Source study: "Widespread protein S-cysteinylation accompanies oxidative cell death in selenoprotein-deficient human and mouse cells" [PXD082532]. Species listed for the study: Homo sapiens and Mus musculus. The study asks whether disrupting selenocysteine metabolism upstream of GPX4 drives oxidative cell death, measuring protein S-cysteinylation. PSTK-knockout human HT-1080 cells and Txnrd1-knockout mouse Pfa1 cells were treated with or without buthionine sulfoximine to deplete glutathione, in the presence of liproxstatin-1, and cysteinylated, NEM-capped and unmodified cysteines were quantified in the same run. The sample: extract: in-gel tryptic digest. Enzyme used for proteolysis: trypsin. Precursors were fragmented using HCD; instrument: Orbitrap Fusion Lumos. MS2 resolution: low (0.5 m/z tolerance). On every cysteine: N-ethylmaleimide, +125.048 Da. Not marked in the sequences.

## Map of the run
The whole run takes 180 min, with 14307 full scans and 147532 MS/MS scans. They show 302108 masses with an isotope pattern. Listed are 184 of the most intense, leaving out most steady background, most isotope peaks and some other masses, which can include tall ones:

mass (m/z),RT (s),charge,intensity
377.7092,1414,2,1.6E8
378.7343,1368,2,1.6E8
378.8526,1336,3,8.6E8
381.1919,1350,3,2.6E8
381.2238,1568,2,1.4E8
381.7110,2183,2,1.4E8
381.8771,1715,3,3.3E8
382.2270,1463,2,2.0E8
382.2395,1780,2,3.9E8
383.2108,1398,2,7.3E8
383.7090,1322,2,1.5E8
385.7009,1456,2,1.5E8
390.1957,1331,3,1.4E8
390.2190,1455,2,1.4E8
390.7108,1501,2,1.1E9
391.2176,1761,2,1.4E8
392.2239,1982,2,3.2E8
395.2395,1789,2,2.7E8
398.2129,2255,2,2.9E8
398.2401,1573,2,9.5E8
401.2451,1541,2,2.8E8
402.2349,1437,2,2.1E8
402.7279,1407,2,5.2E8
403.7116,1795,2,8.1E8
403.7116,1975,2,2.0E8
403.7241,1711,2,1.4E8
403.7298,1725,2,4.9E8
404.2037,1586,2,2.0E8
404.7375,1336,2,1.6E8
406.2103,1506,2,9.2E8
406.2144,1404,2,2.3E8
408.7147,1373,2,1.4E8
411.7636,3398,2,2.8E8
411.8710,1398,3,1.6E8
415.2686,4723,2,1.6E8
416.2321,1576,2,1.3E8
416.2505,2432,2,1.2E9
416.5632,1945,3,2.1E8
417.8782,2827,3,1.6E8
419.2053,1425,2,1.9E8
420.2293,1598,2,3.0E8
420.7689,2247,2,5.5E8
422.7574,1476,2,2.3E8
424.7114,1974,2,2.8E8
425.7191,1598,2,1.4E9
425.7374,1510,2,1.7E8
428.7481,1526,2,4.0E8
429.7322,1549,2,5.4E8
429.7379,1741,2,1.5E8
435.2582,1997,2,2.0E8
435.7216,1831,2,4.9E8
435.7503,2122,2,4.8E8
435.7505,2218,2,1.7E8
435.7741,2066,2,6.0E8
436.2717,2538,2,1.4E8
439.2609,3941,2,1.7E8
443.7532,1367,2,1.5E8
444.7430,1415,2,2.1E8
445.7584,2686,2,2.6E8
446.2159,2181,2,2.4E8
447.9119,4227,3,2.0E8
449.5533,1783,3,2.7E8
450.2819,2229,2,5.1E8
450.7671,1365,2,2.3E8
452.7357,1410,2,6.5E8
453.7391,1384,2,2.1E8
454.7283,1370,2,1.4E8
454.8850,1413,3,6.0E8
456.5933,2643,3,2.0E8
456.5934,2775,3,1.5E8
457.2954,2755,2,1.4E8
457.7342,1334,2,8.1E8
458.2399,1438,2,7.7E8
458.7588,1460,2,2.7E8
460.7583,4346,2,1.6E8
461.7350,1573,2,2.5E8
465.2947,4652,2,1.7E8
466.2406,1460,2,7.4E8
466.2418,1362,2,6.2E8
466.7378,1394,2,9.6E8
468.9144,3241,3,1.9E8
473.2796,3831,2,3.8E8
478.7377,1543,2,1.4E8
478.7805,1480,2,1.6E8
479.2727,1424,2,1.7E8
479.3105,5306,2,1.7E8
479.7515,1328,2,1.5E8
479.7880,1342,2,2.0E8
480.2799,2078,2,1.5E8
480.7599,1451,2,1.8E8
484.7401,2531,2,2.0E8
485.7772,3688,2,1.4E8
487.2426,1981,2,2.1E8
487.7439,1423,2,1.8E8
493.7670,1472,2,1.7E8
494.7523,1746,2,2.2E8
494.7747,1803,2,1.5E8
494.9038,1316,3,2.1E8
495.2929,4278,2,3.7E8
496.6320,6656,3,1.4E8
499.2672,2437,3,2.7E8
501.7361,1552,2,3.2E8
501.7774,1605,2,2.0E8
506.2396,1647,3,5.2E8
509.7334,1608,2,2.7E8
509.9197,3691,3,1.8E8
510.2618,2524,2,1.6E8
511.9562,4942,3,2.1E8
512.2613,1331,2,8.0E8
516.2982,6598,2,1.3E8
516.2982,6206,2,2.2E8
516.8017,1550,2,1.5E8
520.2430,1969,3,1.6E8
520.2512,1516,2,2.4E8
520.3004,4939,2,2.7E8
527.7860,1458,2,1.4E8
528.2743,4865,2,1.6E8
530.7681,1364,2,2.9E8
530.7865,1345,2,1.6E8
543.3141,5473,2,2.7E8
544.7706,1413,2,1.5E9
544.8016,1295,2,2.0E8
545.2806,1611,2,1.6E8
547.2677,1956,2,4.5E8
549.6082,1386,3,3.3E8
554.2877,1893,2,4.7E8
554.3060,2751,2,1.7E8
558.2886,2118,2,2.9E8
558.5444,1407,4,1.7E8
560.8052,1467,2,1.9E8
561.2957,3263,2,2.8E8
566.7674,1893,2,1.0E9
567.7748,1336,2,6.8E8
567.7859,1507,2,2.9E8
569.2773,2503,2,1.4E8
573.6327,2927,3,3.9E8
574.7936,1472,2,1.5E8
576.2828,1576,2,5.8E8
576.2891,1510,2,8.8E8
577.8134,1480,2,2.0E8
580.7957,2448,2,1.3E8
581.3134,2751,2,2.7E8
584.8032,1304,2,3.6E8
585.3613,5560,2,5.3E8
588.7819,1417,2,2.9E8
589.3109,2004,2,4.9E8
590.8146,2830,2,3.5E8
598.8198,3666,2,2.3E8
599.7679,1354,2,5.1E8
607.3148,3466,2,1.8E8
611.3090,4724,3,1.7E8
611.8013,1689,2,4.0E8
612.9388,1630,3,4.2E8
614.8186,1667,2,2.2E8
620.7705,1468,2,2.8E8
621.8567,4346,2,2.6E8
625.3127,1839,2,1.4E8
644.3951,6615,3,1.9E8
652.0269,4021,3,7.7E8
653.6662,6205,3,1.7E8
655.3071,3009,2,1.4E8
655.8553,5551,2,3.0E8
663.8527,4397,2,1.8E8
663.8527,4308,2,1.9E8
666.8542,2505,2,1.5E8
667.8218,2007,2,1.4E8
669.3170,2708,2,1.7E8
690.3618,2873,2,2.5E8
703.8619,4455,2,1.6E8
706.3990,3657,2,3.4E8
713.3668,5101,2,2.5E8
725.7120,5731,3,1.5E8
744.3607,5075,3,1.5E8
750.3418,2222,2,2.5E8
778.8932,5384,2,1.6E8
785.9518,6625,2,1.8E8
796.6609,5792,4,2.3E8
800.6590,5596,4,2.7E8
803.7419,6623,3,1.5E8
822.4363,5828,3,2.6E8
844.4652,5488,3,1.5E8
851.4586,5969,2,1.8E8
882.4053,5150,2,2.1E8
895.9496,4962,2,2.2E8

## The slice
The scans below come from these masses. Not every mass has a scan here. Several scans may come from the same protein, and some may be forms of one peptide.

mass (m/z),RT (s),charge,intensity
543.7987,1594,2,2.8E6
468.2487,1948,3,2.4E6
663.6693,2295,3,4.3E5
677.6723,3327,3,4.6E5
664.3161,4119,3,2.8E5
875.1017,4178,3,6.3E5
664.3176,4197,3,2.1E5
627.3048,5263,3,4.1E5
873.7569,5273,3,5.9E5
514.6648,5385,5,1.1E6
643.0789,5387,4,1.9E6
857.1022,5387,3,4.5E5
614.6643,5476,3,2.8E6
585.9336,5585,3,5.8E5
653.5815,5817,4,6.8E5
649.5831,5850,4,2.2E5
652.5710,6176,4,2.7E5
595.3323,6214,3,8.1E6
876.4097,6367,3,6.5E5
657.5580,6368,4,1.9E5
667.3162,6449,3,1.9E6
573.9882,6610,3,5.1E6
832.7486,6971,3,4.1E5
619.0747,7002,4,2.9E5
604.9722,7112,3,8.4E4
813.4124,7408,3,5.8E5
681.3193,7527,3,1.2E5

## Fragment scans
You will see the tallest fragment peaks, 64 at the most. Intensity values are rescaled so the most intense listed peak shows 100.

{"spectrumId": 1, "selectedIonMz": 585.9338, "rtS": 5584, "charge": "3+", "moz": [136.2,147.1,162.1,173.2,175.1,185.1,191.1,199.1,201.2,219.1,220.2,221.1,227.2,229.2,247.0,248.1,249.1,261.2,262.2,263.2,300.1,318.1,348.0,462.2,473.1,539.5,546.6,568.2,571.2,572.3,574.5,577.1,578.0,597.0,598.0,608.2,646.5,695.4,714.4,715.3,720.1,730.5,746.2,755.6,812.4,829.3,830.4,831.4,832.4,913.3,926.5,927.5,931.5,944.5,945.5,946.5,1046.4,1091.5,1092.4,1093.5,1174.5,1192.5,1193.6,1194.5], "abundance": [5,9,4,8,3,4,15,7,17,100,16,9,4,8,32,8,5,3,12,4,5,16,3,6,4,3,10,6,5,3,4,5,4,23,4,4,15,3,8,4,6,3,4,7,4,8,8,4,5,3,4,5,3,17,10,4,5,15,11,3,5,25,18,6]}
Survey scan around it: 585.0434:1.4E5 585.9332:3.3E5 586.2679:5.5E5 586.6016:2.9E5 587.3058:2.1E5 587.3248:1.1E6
Peak identities:
mz,ion
147.1,y1
219.1,a2
229.2,b2-H2O
247.0,b2
262.2,y2
300.1,b3-H2O
318.1,b3
462.2,y4
546.6,y9^2+
597.0,y10^2+
646.5,y11^2+
714.4,y6
715.3,y6 M+1
812.4,b7
829.3,y7
927.5,b8
944.5,y8
945.5,y8 M+1
1091.5,y9
1092.4,y9 M+1
1174.5,y10-H2O
1192.5,y10
1193.6,y10 M+1
Interpretation: (ac)-GFAFVTFDDHDTVDK, more likely than not
Protein: Heterogeneous nuclear ribonucleoprotein A3 (HNRNPA3, P51991, Homo sapiens), if the peptide is right

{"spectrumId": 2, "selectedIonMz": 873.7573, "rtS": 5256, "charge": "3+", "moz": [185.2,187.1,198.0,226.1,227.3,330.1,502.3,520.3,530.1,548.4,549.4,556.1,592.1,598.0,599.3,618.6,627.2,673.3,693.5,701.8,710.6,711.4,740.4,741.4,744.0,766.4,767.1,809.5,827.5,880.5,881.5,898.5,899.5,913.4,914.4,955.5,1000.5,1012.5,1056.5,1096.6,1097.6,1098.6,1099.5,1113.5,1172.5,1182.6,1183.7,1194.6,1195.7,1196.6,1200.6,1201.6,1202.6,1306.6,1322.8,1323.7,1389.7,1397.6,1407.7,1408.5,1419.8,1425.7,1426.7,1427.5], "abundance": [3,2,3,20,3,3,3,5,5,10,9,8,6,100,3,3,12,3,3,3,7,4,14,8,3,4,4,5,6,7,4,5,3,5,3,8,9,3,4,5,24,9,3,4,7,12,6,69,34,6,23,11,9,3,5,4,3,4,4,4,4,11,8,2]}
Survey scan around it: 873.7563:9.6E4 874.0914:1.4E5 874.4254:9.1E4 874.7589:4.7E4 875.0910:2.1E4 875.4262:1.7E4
Peak identities: none made
Interpretation: not identified

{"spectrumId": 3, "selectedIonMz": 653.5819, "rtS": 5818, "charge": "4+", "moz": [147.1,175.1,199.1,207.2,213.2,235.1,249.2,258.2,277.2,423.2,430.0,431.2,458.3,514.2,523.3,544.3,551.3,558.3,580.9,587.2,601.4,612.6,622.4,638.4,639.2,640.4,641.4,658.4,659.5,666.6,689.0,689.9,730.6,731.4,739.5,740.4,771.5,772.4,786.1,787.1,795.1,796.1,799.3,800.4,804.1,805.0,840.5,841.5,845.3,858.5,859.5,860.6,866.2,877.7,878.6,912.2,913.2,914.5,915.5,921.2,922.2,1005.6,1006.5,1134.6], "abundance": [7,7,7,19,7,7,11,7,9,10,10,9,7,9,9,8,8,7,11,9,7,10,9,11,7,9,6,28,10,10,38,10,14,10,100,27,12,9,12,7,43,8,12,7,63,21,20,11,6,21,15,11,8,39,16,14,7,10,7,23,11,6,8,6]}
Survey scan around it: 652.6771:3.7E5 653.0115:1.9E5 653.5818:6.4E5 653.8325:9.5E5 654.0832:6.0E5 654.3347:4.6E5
Peak identities:
mz,ion
147.1,y1
258.2,y2-H2O
423.2,y3
430.0,b8^2+
523.3,y8^2+
544.3,b4
580.9,y9^2+
601.4,b5
638.4,y10^2+
640.4,b6-H2O
658.4,b6
659.5,b6 M+1
689.0,y11^2+
730.6,b19^3+ or y12-H2O^2+
739.5,y12^2+
771.5,b7
795.1,y13-H2O^2+
804.1,y13^2+
840.5,b8-H2O
841.5,b8-H2O M+1
845.3,y6
858.5,b8
877.7,y14^2+
921.2,y15^2+
1005.6,b9
1134.6,b10
Interpretation: (ac)-KLFIGGLSFETTDDSLREHFEK, more likely than not
Protein: Heterogeneous nuclear ribonucleoprotein A3 (HNRNPA3, P51991, Homo sapiens), if the peptide is right

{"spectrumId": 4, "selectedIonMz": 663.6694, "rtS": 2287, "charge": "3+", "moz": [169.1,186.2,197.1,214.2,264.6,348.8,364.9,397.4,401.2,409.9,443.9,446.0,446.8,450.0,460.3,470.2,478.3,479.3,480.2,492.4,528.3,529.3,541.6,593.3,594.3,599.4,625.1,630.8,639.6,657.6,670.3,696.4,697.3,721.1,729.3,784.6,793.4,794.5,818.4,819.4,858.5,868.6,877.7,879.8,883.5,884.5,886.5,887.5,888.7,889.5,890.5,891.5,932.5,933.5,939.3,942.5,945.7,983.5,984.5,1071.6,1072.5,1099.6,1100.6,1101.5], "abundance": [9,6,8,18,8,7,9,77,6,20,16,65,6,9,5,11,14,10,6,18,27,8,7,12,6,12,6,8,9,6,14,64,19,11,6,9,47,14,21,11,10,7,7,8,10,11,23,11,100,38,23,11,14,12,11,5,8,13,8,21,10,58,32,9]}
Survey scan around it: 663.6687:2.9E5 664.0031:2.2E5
Peak identities:
mz,ion
186.2,a2
197.1,b2-NH3
214.2,b2
264.6,y5^2+
348.8,y7^2+
397.4,y8^2+
446.0,y9^2+
528.3,y5
529.3,y5 M+1
599.4,y6
657.6,parent-H2O^3+
696.4,y7
697.3,y7 M+1
793.4,y8
794.5,y8 M+1
883.5,b8
888.7,y17^2+
945.7,y18^2+
1099.6,b10
1100.6,b10 M+1
Interpretation: VNPFRPGDSEPPPAPGAQR, almost certain
Protein: Zyxin (ZYX, Q15942, Homo sapiens)

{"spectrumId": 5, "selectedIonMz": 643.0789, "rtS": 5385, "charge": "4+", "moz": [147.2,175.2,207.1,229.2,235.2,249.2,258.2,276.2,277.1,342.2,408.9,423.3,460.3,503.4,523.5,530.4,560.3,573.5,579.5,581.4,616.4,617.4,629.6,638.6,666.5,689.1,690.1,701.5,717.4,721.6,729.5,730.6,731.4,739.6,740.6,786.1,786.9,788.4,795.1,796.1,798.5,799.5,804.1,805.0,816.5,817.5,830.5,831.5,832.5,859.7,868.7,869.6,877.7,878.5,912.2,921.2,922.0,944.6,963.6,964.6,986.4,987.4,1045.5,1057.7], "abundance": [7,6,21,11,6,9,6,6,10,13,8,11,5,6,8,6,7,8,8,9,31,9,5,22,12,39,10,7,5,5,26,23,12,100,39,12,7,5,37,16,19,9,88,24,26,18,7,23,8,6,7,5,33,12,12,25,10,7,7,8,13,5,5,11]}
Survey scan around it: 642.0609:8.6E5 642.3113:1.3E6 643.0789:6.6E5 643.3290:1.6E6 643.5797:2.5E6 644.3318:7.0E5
Peak identities:
mz,ion
147.2,y1
258.2,y2-H2O
276.2,y2
408.9,b8^2+
423.3,y3
523.5,y8^2+
560.3,y4
616.4,b6
617.4,b6 M+1
689.1,y11^2+
701.5,a7
729.5,b7
739.6,y12^2+
795.1,y13-H2O^2+
798.5,b8-H2O
804.1,y13^2+
816.5,b8
877.7,y14^2+
921.2,y15^2+
963.6,b9
1045.5,y8
Interpretation: KLFIGGLSFETTDDSLREHFEK, almost certain
Protein: Heterogeneous nuclear ribonucleoprotein A3 (HNRNPA3, P51991, Homo sapiens)

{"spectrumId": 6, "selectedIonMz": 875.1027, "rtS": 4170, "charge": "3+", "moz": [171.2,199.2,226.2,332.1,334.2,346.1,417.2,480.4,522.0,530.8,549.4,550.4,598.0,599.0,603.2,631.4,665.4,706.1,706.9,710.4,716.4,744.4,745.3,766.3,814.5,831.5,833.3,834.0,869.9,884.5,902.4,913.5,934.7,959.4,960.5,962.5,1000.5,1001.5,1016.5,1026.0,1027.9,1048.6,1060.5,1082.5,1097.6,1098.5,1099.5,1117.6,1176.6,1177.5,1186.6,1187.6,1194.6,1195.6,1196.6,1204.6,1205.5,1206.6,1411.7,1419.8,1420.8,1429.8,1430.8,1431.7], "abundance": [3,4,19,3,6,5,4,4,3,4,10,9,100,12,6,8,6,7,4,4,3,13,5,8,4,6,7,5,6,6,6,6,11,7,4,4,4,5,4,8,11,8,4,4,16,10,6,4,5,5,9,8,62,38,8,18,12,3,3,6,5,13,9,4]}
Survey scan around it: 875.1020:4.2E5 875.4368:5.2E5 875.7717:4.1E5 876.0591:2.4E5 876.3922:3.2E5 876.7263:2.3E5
Peak identities:
mz,ion
334.2,b3
480.4,b10^2+
530.8,b11^2+
549.4,y9^2+
598.0,y10^2+
631.4,b6
665.4,y5
710.4,y12^2+
744.4,b7
745.3,b7 M+1
766.3,y6
831.5,b8
884.5,b9-H2O
902.4,b9
913.5,y7
959.4,b10
960.5,b10 M+1
1000.5,y8
1060.5,b11
1097.6,y9
1098.5,y9 M+1
1117.6,b12
1176.6,y10-H2O
1177.5,y10-NH3
1186.6,b13-H2O
1187.6,b13-H2O M+1
1194.6,y10
1195.6,y10 M+1
1204.6,b13
1205.5,b13 M+1
1411.7,b15-H2O
1419.8,y12
1420.8,y12 M+1
1429.8,b15
1430.8,b15 M+1
Interpretation: (+26)-LGHPEALSAGTGSPQPPSFTYAQQR, less likely
Protein: Zyxin (ZYX, Q15942, Homo sapiens), if the peptide is right

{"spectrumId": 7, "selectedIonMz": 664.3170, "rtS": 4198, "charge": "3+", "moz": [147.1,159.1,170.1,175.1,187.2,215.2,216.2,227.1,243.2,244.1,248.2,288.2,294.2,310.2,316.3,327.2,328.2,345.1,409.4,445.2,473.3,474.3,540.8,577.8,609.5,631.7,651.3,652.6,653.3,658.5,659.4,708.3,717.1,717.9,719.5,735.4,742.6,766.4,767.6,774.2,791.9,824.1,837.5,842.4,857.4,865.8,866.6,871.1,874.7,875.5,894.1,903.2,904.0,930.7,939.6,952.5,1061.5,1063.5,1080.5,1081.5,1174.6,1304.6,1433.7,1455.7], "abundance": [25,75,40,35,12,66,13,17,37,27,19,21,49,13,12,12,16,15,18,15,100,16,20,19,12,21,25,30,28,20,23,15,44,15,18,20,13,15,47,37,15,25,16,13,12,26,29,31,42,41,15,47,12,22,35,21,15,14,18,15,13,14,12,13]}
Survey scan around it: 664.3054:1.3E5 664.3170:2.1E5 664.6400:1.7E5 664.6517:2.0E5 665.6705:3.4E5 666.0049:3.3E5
Peak identities:
mz,ion
147.1,y1
159.1,W immonium
248.2,y2
327.2,b3-H2O
345.1,b3
473.3,y4
474.3,y4 M+1
658.5,parent-H2O^3+
659.4,y10^2+
717.1,y11^2+
767.6,y12^2+
824.1,y13^2+
874.7,y14^2+
894.1,y15-H2O^2+
903.2,y15^2+
Interpretation: WGTLTDCVVM(ox)RDPQTK, almost certain
Protein: Heterogeneous nuclear ribonucleoprotein A3 (HNRNPA3, P51991, Homo sapiens)

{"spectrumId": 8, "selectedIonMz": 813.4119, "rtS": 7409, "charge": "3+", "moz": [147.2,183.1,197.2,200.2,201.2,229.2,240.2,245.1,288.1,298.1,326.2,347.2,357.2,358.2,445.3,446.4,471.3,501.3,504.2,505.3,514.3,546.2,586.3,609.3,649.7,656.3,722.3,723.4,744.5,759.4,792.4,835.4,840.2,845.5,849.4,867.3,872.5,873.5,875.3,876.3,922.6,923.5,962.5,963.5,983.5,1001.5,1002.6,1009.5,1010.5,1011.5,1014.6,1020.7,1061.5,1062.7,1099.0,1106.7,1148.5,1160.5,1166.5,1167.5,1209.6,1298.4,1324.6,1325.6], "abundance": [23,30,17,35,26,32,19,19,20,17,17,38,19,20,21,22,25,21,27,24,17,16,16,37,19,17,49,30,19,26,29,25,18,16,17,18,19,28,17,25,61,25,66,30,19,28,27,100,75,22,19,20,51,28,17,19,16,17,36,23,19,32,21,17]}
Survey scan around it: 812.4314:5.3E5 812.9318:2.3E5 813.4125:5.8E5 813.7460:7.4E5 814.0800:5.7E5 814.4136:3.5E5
Peak identities:
mz,ion
147.2,y1
240.2,b2-H2O
357.2,b3
501.3,b9^2+
514.3,b5-NH3
609.3,y5
722.3,y6
759.4,b7
835.4,y7
872.5,b8
922.6,y8
923.5,y8 M+1
983.5,b9-H2O
1001.5,b9
1009.5,y9
1010.5,y9 M+1
1209.6,y11
1324.6,y12
1325.6,y12 M+1
Interpretation: EKVSSIDLEIDSLSSLLDDMTK, almost certain
Protein: Zyxin (ZYX, Q15942, Homo sapiens)

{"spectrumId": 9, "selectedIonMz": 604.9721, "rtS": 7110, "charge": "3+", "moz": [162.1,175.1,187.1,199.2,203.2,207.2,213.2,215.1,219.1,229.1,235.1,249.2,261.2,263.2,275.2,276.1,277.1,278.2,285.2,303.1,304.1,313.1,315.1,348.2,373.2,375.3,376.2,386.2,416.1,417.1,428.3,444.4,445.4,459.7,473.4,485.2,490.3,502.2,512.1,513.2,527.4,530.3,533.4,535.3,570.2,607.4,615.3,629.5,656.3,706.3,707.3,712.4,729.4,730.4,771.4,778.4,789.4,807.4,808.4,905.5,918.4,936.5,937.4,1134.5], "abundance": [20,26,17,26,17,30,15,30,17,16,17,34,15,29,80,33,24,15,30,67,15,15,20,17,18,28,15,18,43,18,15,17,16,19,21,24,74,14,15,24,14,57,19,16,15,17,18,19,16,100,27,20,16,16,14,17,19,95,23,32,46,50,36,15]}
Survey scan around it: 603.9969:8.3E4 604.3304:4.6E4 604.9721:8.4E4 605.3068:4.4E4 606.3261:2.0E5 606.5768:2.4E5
Peak identities:
mz,ion
175.1,y1
275.2,a2
285.2,b2-H2O
303.1,b2 or y5^2+
375.3,y3
416.1,b3
473.4,b4
490.3,y4
530.3,b5
533.4,y9-H2O^2+
706.3,y6
707.3,y6 M+1
712.4,b7-H2O
730.4,b7
789.4,y7-H2O
807.4,y7
808.4,y7 M+1
936.5,y8
937.4,y8 M+1
Interpretation: (ac)-LFIGGLSFETTDDSLR, highly likely
Protein: Heterogeneous nuclear ribonucleoprotein A3 (HNRNPA3, P51991, Homo sapiens)

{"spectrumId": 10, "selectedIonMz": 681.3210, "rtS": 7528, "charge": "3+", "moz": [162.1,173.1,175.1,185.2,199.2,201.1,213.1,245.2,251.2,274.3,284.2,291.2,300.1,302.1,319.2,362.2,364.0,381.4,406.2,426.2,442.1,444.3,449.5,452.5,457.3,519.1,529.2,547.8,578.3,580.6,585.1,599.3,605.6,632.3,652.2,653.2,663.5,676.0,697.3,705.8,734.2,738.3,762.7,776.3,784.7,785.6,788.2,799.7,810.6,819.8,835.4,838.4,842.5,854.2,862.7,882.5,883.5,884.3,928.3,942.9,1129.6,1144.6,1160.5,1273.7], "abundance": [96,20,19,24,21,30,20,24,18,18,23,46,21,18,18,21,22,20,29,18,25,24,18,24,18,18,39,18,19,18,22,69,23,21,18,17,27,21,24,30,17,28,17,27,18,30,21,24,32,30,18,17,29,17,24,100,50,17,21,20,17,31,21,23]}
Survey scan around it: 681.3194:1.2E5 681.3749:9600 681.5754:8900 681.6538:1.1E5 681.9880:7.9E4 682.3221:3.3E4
Peak identities:
mz,ion
162.1,a1
175.1,y1
291.2,a2
319.2,b2
406.2,b3
599.3,y4
632.3,b5
705.8,y10^2+
762.7,y11^2+
862.7,y13^2+
882.5,y6
883.5,y6 M+1
1144.6,y8
1160.5,b9
1273.7,y9
Interpretation: (ac)-FESIIHEFDPWFNYR, more likely than not
Protein: Dolichyl-diphosphooligosaccharide--protein glycosyltransferase subunit STT3B (STT3B, Q8TCJ2, Homo sapiens), if the peptide is right

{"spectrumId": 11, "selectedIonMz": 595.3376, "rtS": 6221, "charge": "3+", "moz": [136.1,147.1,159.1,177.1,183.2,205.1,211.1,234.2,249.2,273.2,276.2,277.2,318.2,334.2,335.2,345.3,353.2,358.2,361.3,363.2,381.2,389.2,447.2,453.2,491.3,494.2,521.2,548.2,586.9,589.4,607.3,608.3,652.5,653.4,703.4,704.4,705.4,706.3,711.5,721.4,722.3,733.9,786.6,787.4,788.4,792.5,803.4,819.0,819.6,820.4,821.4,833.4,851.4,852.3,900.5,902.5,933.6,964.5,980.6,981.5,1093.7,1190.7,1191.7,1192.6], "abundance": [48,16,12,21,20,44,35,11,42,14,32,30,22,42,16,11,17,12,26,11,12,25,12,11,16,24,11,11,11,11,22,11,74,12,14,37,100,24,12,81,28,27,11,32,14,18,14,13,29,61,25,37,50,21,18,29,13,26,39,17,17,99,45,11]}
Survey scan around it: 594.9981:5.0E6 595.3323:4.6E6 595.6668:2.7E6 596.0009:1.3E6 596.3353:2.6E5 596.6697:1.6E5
Peak identities:
mz,ion
136.1,Y immonium
147.1,y1
177.1,a2
205.1,b2
234.2,y2
318.2,b3
335.2,y3
353.2,y7^2+
491.3,y9^2+
521.2,y5
586.9,y11-H2O^2+
608.3,y6
652.5,y12^2+
705.4,y7
706.3,y7 M+1
733.9,y13^2+
819.0,y15^2+
819.6,b15^2+
833.4,y8
933.6,b8-H2O
980.6,y9
981.5,y9 M+1
1093.7,y10
1190.7,y11
1191.7,y11 M+1
Interpretation: FGLYLPLFKPSVSTSK, almost certain
Protein: Electrogenic aspartate/glutamate antiporter SLC25A13, mitochondrial (SLC25A13, Q9UJS0, Homo sapiens)

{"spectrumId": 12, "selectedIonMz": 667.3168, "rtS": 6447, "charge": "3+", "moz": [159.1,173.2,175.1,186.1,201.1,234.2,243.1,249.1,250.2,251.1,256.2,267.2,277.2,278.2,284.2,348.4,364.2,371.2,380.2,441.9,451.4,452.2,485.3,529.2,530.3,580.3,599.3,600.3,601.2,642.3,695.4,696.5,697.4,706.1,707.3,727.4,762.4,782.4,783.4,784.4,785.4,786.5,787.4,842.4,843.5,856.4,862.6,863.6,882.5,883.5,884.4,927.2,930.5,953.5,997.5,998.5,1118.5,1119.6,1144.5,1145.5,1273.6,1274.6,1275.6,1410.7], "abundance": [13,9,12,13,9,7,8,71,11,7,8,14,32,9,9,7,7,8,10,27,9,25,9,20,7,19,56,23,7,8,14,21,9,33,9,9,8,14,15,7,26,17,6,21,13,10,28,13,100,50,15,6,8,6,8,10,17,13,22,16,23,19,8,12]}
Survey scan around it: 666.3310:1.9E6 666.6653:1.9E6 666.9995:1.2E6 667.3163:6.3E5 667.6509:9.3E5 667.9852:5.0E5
Peak identities:
mz,ion
159.1,W immonium
175.1,y1
249.1,a2
277.2,b2
364.2,b3
441.9,y6^2+
452.2,y3
599.3,y4
600.3,y4 M+1
706.1,y10^2+
727.4,b6
762.4,y11^2+
785.4,y5
856.4,b7
862.6,y13^2+
882.5,y6
883.5,y6 M+1
927.2,y14^2+
997.5,y7
1118.5,b9
1119.6,b9 M+1
1144.5,y8
1145.5,y8 M+1
1273.6,y9
1274.6,y9 M+1
1410.7,y10
Interpretation: FESIIHEFDPWFNYR, almost certain
Protein: Dolichyl-diphosphooligosaccharide--protein glycosyltransferase subunit STT3B (STT3B, Q8TCJ2, Homo sapiens)

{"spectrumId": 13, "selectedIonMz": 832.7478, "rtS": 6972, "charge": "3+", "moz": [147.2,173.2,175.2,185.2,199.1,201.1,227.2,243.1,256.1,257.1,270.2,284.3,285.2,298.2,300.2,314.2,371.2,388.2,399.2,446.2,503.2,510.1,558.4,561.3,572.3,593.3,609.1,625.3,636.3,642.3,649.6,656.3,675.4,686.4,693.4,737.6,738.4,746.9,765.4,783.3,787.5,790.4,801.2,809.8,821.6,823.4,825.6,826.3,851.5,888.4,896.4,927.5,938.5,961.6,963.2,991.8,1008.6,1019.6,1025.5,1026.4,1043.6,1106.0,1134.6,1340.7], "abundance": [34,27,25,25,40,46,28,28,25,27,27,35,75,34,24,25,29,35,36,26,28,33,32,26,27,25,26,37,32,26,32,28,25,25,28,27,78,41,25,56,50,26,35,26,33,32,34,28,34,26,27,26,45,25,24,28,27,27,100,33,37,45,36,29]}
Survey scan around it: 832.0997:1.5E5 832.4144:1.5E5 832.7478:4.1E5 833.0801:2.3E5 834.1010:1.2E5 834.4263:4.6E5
Peak identities:
mz,ion
147.2,y1
300.2,b2
371.2,a3
399.2,b3
510.1,y4
625.3,y5
636.3,b11^2+
686.4,b6
738.4,y6
823.4,b15^2+
851.5,y7
896.4,b8-H2O
927.5,b17-H2O^2+
938.5,y8
1025.5,y9
1026.4,y9 M+1
1043.6,b9
1340.7,y12
Interpretation: (ac)-EKVSSIDLEIDSLSSLLDDM(ox)TK, about even
Protein: Zyxin (ZYX, Q15942, Homo sapiens), if the peptide is right

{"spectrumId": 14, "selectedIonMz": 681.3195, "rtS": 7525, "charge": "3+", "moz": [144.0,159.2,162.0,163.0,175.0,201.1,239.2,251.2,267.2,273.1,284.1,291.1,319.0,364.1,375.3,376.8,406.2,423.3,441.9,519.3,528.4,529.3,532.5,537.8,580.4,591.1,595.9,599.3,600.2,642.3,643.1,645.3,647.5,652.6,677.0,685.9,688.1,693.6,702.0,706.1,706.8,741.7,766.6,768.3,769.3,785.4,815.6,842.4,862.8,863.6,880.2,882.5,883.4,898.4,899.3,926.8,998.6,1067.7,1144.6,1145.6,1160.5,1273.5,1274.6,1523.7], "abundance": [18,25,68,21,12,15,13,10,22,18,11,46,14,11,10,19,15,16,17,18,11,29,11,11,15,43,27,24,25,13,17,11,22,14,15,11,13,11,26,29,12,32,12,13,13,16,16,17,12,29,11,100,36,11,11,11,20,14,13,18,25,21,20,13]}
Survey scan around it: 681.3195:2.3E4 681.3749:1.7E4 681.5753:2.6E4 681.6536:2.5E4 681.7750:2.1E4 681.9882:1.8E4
Against scan 12, this peptide measures about 42.01 Da heavier. The peaks in common include scan 12's y4, y5, y6, y6^2+, y8, y9, y10^2+ and y13^2+. Shifted by that mass: that scan's b2 to 319.0, b3 to 406.2, b7 to 898.4, b9 to 1160.5.
Peak identities:
mz,ion
159.2,W immonium
162.0,a1
291.1,a2
319.0,b2
406.2,b3
441.9,y6^2+
519.3,b4
599.3,y4
706.1,y10^2+
768.3,y5-NH3
785.4,y5
862.8,y13^2+
882.5,y6
883.4,y6 M+1
898.4,b7
1144.6,y8
1160.5,b9
1273.5,y9
1274.6,y9 M+1
1523.7,y11
Interpretation: (ac)-FESIIHEFDPWFNYR, highly likely
Protein: Dolichyl-diphosphooligosaccharide--protein glycosyltransferase subunit STT3B (STT3B, Q8TCJ2, Homo sapiens)

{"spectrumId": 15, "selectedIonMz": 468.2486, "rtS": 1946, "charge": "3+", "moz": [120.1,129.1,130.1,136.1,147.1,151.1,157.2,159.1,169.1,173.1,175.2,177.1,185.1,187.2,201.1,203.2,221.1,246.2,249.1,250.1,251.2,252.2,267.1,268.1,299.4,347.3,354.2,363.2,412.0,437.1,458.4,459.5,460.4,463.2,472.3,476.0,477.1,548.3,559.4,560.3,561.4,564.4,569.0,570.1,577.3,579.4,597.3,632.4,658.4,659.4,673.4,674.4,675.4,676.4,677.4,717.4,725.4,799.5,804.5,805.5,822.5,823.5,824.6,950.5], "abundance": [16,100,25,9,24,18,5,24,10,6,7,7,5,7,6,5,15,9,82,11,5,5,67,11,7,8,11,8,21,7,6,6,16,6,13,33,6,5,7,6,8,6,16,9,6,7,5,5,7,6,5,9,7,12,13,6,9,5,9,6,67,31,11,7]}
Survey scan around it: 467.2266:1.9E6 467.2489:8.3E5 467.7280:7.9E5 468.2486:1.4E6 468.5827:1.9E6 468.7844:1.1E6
Peak identities:
mz,ion
129.1,y1-H2O
147.1,y1
246.2,y2
249.1,b2-H2O
267.1,b2
299.4,y5^2+
347.3,y3
354.2,b3
363.2,y7^2+
412.0,y8^2+
460.4,y4
472.3,b9^2+
476.0,y9^2+
564.4,b5-NH3
569.0,y11^2+
597.3,y5
717.4,b7-H2O
725.4,y7
804.5,y8-H2O
822.5,y8
823.5,y8 M+1
950.5,y9
Interpretation: EDSVKPGAHLTVK, carrying a sodium ion in place of a proton (+21.982 Da) at an undetermined site, highly likely
Protein: Heterogeneous nuclear ribonucleoprotein A3 (HNRNPA3, P51991, Homo sapiens)

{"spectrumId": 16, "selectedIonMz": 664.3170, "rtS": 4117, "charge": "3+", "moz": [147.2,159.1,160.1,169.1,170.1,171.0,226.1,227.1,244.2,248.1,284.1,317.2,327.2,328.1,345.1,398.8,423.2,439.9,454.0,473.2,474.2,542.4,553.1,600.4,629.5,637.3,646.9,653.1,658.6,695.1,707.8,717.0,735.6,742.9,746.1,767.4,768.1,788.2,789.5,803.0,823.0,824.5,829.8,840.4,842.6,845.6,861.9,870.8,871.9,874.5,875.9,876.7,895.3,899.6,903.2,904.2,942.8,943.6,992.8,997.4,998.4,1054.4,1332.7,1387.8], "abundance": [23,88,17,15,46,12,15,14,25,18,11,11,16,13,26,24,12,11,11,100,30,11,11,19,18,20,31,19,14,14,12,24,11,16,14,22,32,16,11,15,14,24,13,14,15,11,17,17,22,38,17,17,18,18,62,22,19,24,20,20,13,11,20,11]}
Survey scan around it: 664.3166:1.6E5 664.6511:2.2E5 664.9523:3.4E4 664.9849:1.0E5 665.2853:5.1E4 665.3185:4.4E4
The same precursor as scan 7. Recurring here: that scan's b3, y1, y2, y4, y11^2+, y12^2+, y14^2+ and y15^2+.
Peak identities:
mz,ion
147.2,y1
159.1,W immonium
226.1,b2-H2O
244.2,b2
248.1,y2
317.2,a3
327.2,b3-H2O
345.1,b3
473.2,y4
474.2,y4 M+1
658.6,parent-H2O^3+
717.0,y11^2+
767.4,y12^2+
874.5,y14^2+
903.2,y15^2+
Interpretation: WGTLTDCVVM(ox)RDPQTK, almost certain
Protein: Heterogeneous nuclear ribonucleoprotein A3 (HNRNPA3, P51991, Homo sapiens)

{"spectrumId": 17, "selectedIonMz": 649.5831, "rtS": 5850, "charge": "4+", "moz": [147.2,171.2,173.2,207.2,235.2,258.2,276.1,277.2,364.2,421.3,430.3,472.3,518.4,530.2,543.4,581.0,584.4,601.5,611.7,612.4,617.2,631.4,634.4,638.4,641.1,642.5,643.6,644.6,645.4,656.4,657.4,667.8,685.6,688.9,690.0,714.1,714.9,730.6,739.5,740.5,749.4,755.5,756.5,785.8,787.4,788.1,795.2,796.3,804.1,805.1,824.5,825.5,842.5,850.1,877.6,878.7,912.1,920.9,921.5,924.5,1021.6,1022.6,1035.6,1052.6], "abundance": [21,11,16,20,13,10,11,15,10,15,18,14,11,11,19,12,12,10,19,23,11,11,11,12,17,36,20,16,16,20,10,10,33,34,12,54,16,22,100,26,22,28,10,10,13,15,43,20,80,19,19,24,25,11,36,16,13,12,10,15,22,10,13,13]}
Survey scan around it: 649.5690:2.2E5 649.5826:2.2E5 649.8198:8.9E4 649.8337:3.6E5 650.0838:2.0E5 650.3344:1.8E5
Peak identities:
mz,ion
147.2,y1
258.2,y2-H2O
276.1,y2
581.0,y9^2+
601.5,b11-H2O^2+
638.4,y10^2+
642.5,b6
643.6,b6 M+1
688.9,y11^2+
739.5,y12^2+
755.5,b7
756.5,b7 M+1
804.1,y13^2+
824.5,b8-H2O
825.5,b8-NH3
842.5,b8
877.6,y14^2+
920.9,y15^2+
Interpretation: (+26)-KLFIGGLSFETTDDSLREHFEK, less likely
Protein: Heterogeneous nuclear ribonucleoprotein A3 (HNRNPA3, P51991, Homo sapiens), if the peptide is right

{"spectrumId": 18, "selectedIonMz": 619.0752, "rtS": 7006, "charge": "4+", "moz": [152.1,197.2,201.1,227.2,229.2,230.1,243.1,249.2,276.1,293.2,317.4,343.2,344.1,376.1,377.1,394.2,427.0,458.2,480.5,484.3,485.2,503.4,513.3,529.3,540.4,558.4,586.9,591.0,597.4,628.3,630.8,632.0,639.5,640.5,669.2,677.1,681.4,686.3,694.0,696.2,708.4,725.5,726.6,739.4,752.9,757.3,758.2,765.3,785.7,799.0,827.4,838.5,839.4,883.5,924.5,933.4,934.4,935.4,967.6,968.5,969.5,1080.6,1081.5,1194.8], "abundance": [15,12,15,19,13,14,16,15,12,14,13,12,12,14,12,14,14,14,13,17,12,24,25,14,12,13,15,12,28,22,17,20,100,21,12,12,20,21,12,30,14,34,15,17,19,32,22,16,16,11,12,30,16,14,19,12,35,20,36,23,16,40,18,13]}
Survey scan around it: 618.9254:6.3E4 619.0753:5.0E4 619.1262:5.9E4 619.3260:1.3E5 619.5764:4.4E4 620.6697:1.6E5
Peak identities:
mz,ion
152.1,a1
201.1,y2-NH3
293.2,b2
394.2,b3
484.3,y4
503.4,b8^2+
529.3,a4
597.4,y5 or y10^2+
628.3,b5
632.0,b10-H2O^2+
708.4,y6-NH3
725.5,y6
726.6,y6 M+1
739.4,b6-H2O
757.3,b6
785.7,y13^2+
838.5,y7
839.4,y7 M+1
967.6,y8
968.5,y8 M+1
1080.6,y9
1081.5,y9 M+1
Interpretation: (ac)-HLTYAEFTQFLLEIQLEHAK, highly likely
Protein: Electrogenic aspartate/glutamate antiporter SLC25A13, mitochondrial (SLC25A13, Q9UJS0, Homo sapiens)

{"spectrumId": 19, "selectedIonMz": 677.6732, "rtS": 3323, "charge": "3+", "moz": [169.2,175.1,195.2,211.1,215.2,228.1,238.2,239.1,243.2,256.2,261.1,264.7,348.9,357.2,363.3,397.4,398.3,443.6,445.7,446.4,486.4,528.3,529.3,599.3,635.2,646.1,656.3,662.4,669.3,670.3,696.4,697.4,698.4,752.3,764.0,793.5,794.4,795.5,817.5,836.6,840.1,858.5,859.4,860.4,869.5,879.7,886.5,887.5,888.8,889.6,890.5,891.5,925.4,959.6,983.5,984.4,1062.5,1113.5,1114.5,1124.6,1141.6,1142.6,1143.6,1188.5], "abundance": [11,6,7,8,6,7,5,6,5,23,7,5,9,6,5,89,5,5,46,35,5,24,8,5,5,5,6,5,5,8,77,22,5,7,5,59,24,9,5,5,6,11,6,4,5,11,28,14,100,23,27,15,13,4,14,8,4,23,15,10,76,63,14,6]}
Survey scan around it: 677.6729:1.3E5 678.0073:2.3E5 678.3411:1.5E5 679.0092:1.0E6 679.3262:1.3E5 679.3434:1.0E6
Against scan 4, the neutral mass is about 42.01 Da heavier. Shared peaks include scan 4's y5^2+, y6, y7, y7^2+, y8, y8^2+, y9^2+ and y17^2+. Moved by the same mass: that scan's b2 to 256.2, b8 to 925.4, b10 to 1141.6.
Peak identities:
mz,ion
175.1,y1
228.1,a2
238.2,b2-H2O
239.1,b2-NH3
256.2,b2
264.7,y5^2+
348.9,y7^2+
357.2,y3-NH3
397.4,y8^2+
445.7,y9^2+
528.3,y5
529.3,y5 M+1
599.3,y6
656.3,b5
696.4,y7
697.4,y7 M+1
793.5,y8
794.4,y8 M+1
840.1,y16^2+
879.7,y17-H2O^2+
888.8,y17^2+
890.5,y9
891.5,y9 M+1
925.4,b8
1141.6,b10
1142.6,b10 M+1
Interpretation: (ac)-VNPFRPGDSEPPPAPGAQR, more likely than not
Protein: Zyxin (ZYX, Q15942, Homo sapiens), if the peptide is right

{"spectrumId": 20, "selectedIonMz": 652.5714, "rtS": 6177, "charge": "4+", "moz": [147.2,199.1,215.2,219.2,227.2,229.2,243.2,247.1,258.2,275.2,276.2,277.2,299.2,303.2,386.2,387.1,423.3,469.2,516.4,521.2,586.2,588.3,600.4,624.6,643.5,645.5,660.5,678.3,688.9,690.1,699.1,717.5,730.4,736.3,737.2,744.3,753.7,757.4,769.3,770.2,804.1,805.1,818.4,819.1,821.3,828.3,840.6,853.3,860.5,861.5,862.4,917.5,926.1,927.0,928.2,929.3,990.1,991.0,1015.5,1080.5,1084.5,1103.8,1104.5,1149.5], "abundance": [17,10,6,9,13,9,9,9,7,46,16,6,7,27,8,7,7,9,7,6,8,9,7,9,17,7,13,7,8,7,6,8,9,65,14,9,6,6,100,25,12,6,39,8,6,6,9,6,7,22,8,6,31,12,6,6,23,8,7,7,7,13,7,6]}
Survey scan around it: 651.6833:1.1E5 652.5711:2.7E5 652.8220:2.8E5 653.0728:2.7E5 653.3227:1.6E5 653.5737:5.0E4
Peak identities:
mz,ion
147.2,y1
258.2,y2-H2O
275.2,a2
303.2,b2
423.3,y3
516.4,b5
586.2,y4
624.6,y9^2+
660.5,y15^3+
688.9,y10^2+
736.3,y18^3+
757.4,b7
769.3,y19^3+
804.1,y12^2+
818.4,y20^3+
861.5,y13^2+
926.1,y14^2+
990.1,y15^2+
1103.8,y18^2+
Interpretation: (ac)-IFVGGIKEDTEEYNLRDYFEK, more likely than not
Protein: Heterogeneous nuclear ribonucleoprotein A3 (HNRNPA3, P51991, Homo sapiens), if the peptide is right

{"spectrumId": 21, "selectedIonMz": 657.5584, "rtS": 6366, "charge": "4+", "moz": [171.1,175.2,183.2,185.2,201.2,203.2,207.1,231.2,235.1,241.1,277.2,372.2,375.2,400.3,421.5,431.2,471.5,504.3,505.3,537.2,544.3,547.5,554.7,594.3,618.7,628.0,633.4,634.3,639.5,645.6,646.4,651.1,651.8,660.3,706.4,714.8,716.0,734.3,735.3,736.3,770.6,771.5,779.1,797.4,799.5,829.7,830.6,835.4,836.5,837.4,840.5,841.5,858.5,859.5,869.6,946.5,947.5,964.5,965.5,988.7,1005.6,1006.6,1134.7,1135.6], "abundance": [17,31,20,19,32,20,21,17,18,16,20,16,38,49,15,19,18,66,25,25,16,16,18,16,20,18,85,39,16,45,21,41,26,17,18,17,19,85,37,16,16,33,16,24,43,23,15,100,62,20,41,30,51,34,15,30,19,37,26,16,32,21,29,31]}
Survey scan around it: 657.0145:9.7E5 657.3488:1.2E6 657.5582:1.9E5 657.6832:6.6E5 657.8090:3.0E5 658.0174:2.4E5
Peak identities:
mz,ion
175.2,y1
201.2,a2
400.3,y3
537.2,y4
594.3,y9^2+
651.1,y10^2+
779.1,y12^2+
797.4,y6
829.7,y13^2+
858.5,b14^2+
1135.6,y18^2+
Interpretation: EVEELEQLTQQLM(ox)QDMEHPQR, highly likely or EVEELEQLTQQLMQDM(ox)EHPQR, less likely
The site of the modification is ambiguous.
Protein: Zyxin (ZYX, Q15942, Homo sapiens)

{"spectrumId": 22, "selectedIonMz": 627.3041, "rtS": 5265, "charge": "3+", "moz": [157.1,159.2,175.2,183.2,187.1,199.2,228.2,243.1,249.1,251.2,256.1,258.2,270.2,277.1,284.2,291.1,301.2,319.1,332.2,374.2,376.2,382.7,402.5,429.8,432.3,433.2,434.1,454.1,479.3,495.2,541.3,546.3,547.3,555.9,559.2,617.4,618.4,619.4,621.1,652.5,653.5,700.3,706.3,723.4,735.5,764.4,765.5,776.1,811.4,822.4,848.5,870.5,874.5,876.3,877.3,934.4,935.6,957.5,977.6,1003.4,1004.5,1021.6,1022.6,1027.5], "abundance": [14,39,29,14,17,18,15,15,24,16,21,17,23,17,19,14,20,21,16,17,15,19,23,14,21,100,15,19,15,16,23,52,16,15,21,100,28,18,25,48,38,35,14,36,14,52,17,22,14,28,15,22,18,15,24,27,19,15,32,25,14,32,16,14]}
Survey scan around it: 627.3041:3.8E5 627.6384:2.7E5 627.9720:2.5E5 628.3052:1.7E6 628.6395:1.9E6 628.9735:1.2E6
Peak identities:
mz,ion
157.1,b2-H2O or y1-H2O
159.2,W immonium
175.2,y1 or b2
270.2,b3-H2O
376.2,y3
433.2,y4
434.1,y4 M+1
546.3,y5
547.3,y5 M+1
559.2,b6-NH3 or b11^2+
617.4,y6
618.4,y6 M+1
652.5,y12^2+
764.4,y7
765.5,y7 M+1
877.3,y8
934.4,y9
935.6,y9 M+1
1003.4,b10
1004.5,b10 M+1
1021.6,y10
1022.6,y10 M+1
Interpretation: SSLNSSPWSGLM(ox)ALGNSR, almost certain
Protein: Dolichyl-diphosphooligosaccharide--protein glycosyltransferase subunit STT3B (STT3B, Q8TCJ2, Homo sapiens)

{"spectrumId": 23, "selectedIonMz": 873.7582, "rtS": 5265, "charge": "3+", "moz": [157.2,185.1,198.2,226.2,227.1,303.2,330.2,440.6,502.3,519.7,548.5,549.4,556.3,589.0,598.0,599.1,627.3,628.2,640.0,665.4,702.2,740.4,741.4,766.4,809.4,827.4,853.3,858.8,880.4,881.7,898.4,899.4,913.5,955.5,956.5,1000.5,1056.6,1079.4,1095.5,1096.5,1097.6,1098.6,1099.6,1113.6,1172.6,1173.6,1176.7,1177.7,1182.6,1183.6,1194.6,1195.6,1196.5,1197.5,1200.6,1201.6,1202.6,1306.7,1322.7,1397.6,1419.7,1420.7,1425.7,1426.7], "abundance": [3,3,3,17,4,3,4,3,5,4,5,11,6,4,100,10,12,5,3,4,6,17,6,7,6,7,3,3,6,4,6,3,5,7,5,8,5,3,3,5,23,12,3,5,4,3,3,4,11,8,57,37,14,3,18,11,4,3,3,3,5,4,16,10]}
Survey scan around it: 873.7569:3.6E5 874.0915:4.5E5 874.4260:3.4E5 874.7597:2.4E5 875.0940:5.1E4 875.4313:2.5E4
Peak identities:
mz,ion
157.2,y1-H2O
303.2,y2
502.3,y4
549.4,y9^2+
556.3,b5
598.0,y10^2+
627.3,b6
628.2,b6 M+1
665.4,y5
740.4,b7
741.4,b7 M+1
766.4,y6
809.4,b8-H2O
827.4,b8
880.4,b9-H2O
898.4,b9
899.4,b9 M+1
913.5,y7
955.5,b10
956.5,b10 M+1
1000.5,y8
1056.6,b11
1097.6,y9
1098.6,y9 M+1
1113.6,b12
1176.7,y10-H2O
1182.6,b13-H2O
1183.6,b13-H2O M+1
1194.6,y10
1195.6,y10 M+1
1200.6,b13
1201.6,b13 M+1
1322.7,y11
1419.7,y12
1420.7,y12 M+1
1425.7,b15
1426.7,b15 M+1
Interpretation: LGHPEALSAGTGSPQPPSFTYAQQR with a sodium ion in place of a proton (+21.982 Da) (unlocalised), highly likely
Protein: Zyxin (ZYX, Q15942, Homo sapiens)

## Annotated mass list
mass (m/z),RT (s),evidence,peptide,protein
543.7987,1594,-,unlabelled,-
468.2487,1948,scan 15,EDSVKPGAHLTVK + a sodium ion in place of a proton (+21.982 Da) (site open),HNRNPA3
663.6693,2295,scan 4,VNPFRPGDSEPPPAPGAQR,ZYX
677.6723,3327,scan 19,(ac)-VNPFRPGDSEPPPAPGAQR (uncertain),"ZYX, if the peptide is right"
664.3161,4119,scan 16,WGTLTDCVVM(ox)RDPQTK,HNRNPA3
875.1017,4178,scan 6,(+26)-LGHPEALSAGTGSPQPPSFTYAQQR (only a guess),"ZYX, if the peptide is right"
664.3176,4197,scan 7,WGTLTDCVVM(ox)RDPQTK,HNRNPA3
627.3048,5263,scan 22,SSLNSSPWSGLM(ox)ALGNSR,STT3B
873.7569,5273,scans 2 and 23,"LGHPEALSAGTGSPQPPSFTYAQQR and a sodium ion in place of a proton (+21.982 Da), position not fixed by the fragments",ZYX
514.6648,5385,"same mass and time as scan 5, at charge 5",KLFIGGLSFETTDDSLREHFEK,HNRNPA3
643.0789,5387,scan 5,KLFIGGLSFETTDDSLREHFEK,HNRNPA3
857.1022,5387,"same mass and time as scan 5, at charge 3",KLFIGGLSFETTDDSLREHFEK,HNRNPA3
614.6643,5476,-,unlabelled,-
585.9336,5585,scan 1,(ac)-GFAFVTFDDHDTVDK (uncertain),"HNRNPA3, if the peptide is right"
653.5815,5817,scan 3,(ac)-KLFIGGLSFETTDDSLREHFEK (uncertain),"HNRNPA3, if the peptide is right"
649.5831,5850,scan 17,(+26)-KLFIGGLSFETTDDSLREHFEK (only a guess),"HNRNPA3, if the peptide is right"
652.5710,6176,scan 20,(ac)-IFVGGIKEDTEEYNLRDYFEK (uncertain),"HNRNPA3, if the peptide is right"
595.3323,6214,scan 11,FGLYLPLFKPSVSTSK,SLC25A13
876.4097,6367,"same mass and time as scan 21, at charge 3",EVEELEQLTQQLM(ox)QDMEHPQR (site uncertain),ZYX
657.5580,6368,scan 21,EVEELEQLTQQLM(ox)QDMEHPQR (site uncertain),ZYX
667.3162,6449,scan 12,FESIIHEFDPWFNYR,STT3B
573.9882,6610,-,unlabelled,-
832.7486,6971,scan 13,(ac)-EKVSSIDLEIDSLSSLLDDM(ox)TK (uncertain),"ZYX, if the peptide is right"
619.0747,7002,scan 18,(ac)-HLTYAEFTQFLLEIQLEHAK,SLC25A13
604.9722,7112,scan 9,(ac)-LFIGGLSFETTDDSLR,HNRNPA3
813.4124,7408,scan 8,EKVSSIDLEIDSLSSLLDDMTK,ZYX
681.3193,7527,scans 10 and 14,(ac)-FESIIHEFDPWFNYR,STT3B

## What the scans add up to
- Scans 4, 8, 21 and 23: 4 peptides of Zyxin (ZYX, Q15942, Homo sapiens). These scans cover residues 36-54, 139-160, 296-320 and 355-375 of its 572 residues. Scans 6, 13 and 19 may belong here too.
- Scans 5, 7, 9, 15 and 16: 4 peptides of Heterogeneous nuclear ribonucleoprotein A3 (HNRNPA3, P51991, Homo sapiens). These scans cover residues 36-73 and 114-126 of its 378 residues. Scans 1, 3, 17 and 20 may belong here too.
- Scans 11 and 18: 2 peptides of Electrogenic aspartate/glutamate antiporter SLC25A13, mitochondrial (SLC25A13, Q9UJS0, Homo sapiens). These scans cover residues 145-164 and 654-669 of its 675 residues.
- Scans 12, 14 and 22: 2 peptides of Dolichyl-diphosphooligosaccharide--protein glycosyltransferase subunit STT3B (STT3B, Q8TCJ2, Homo sapiens). These scans cover residues 13-30 and 95-109 of its 826 residues. Scan 10 may belong here too.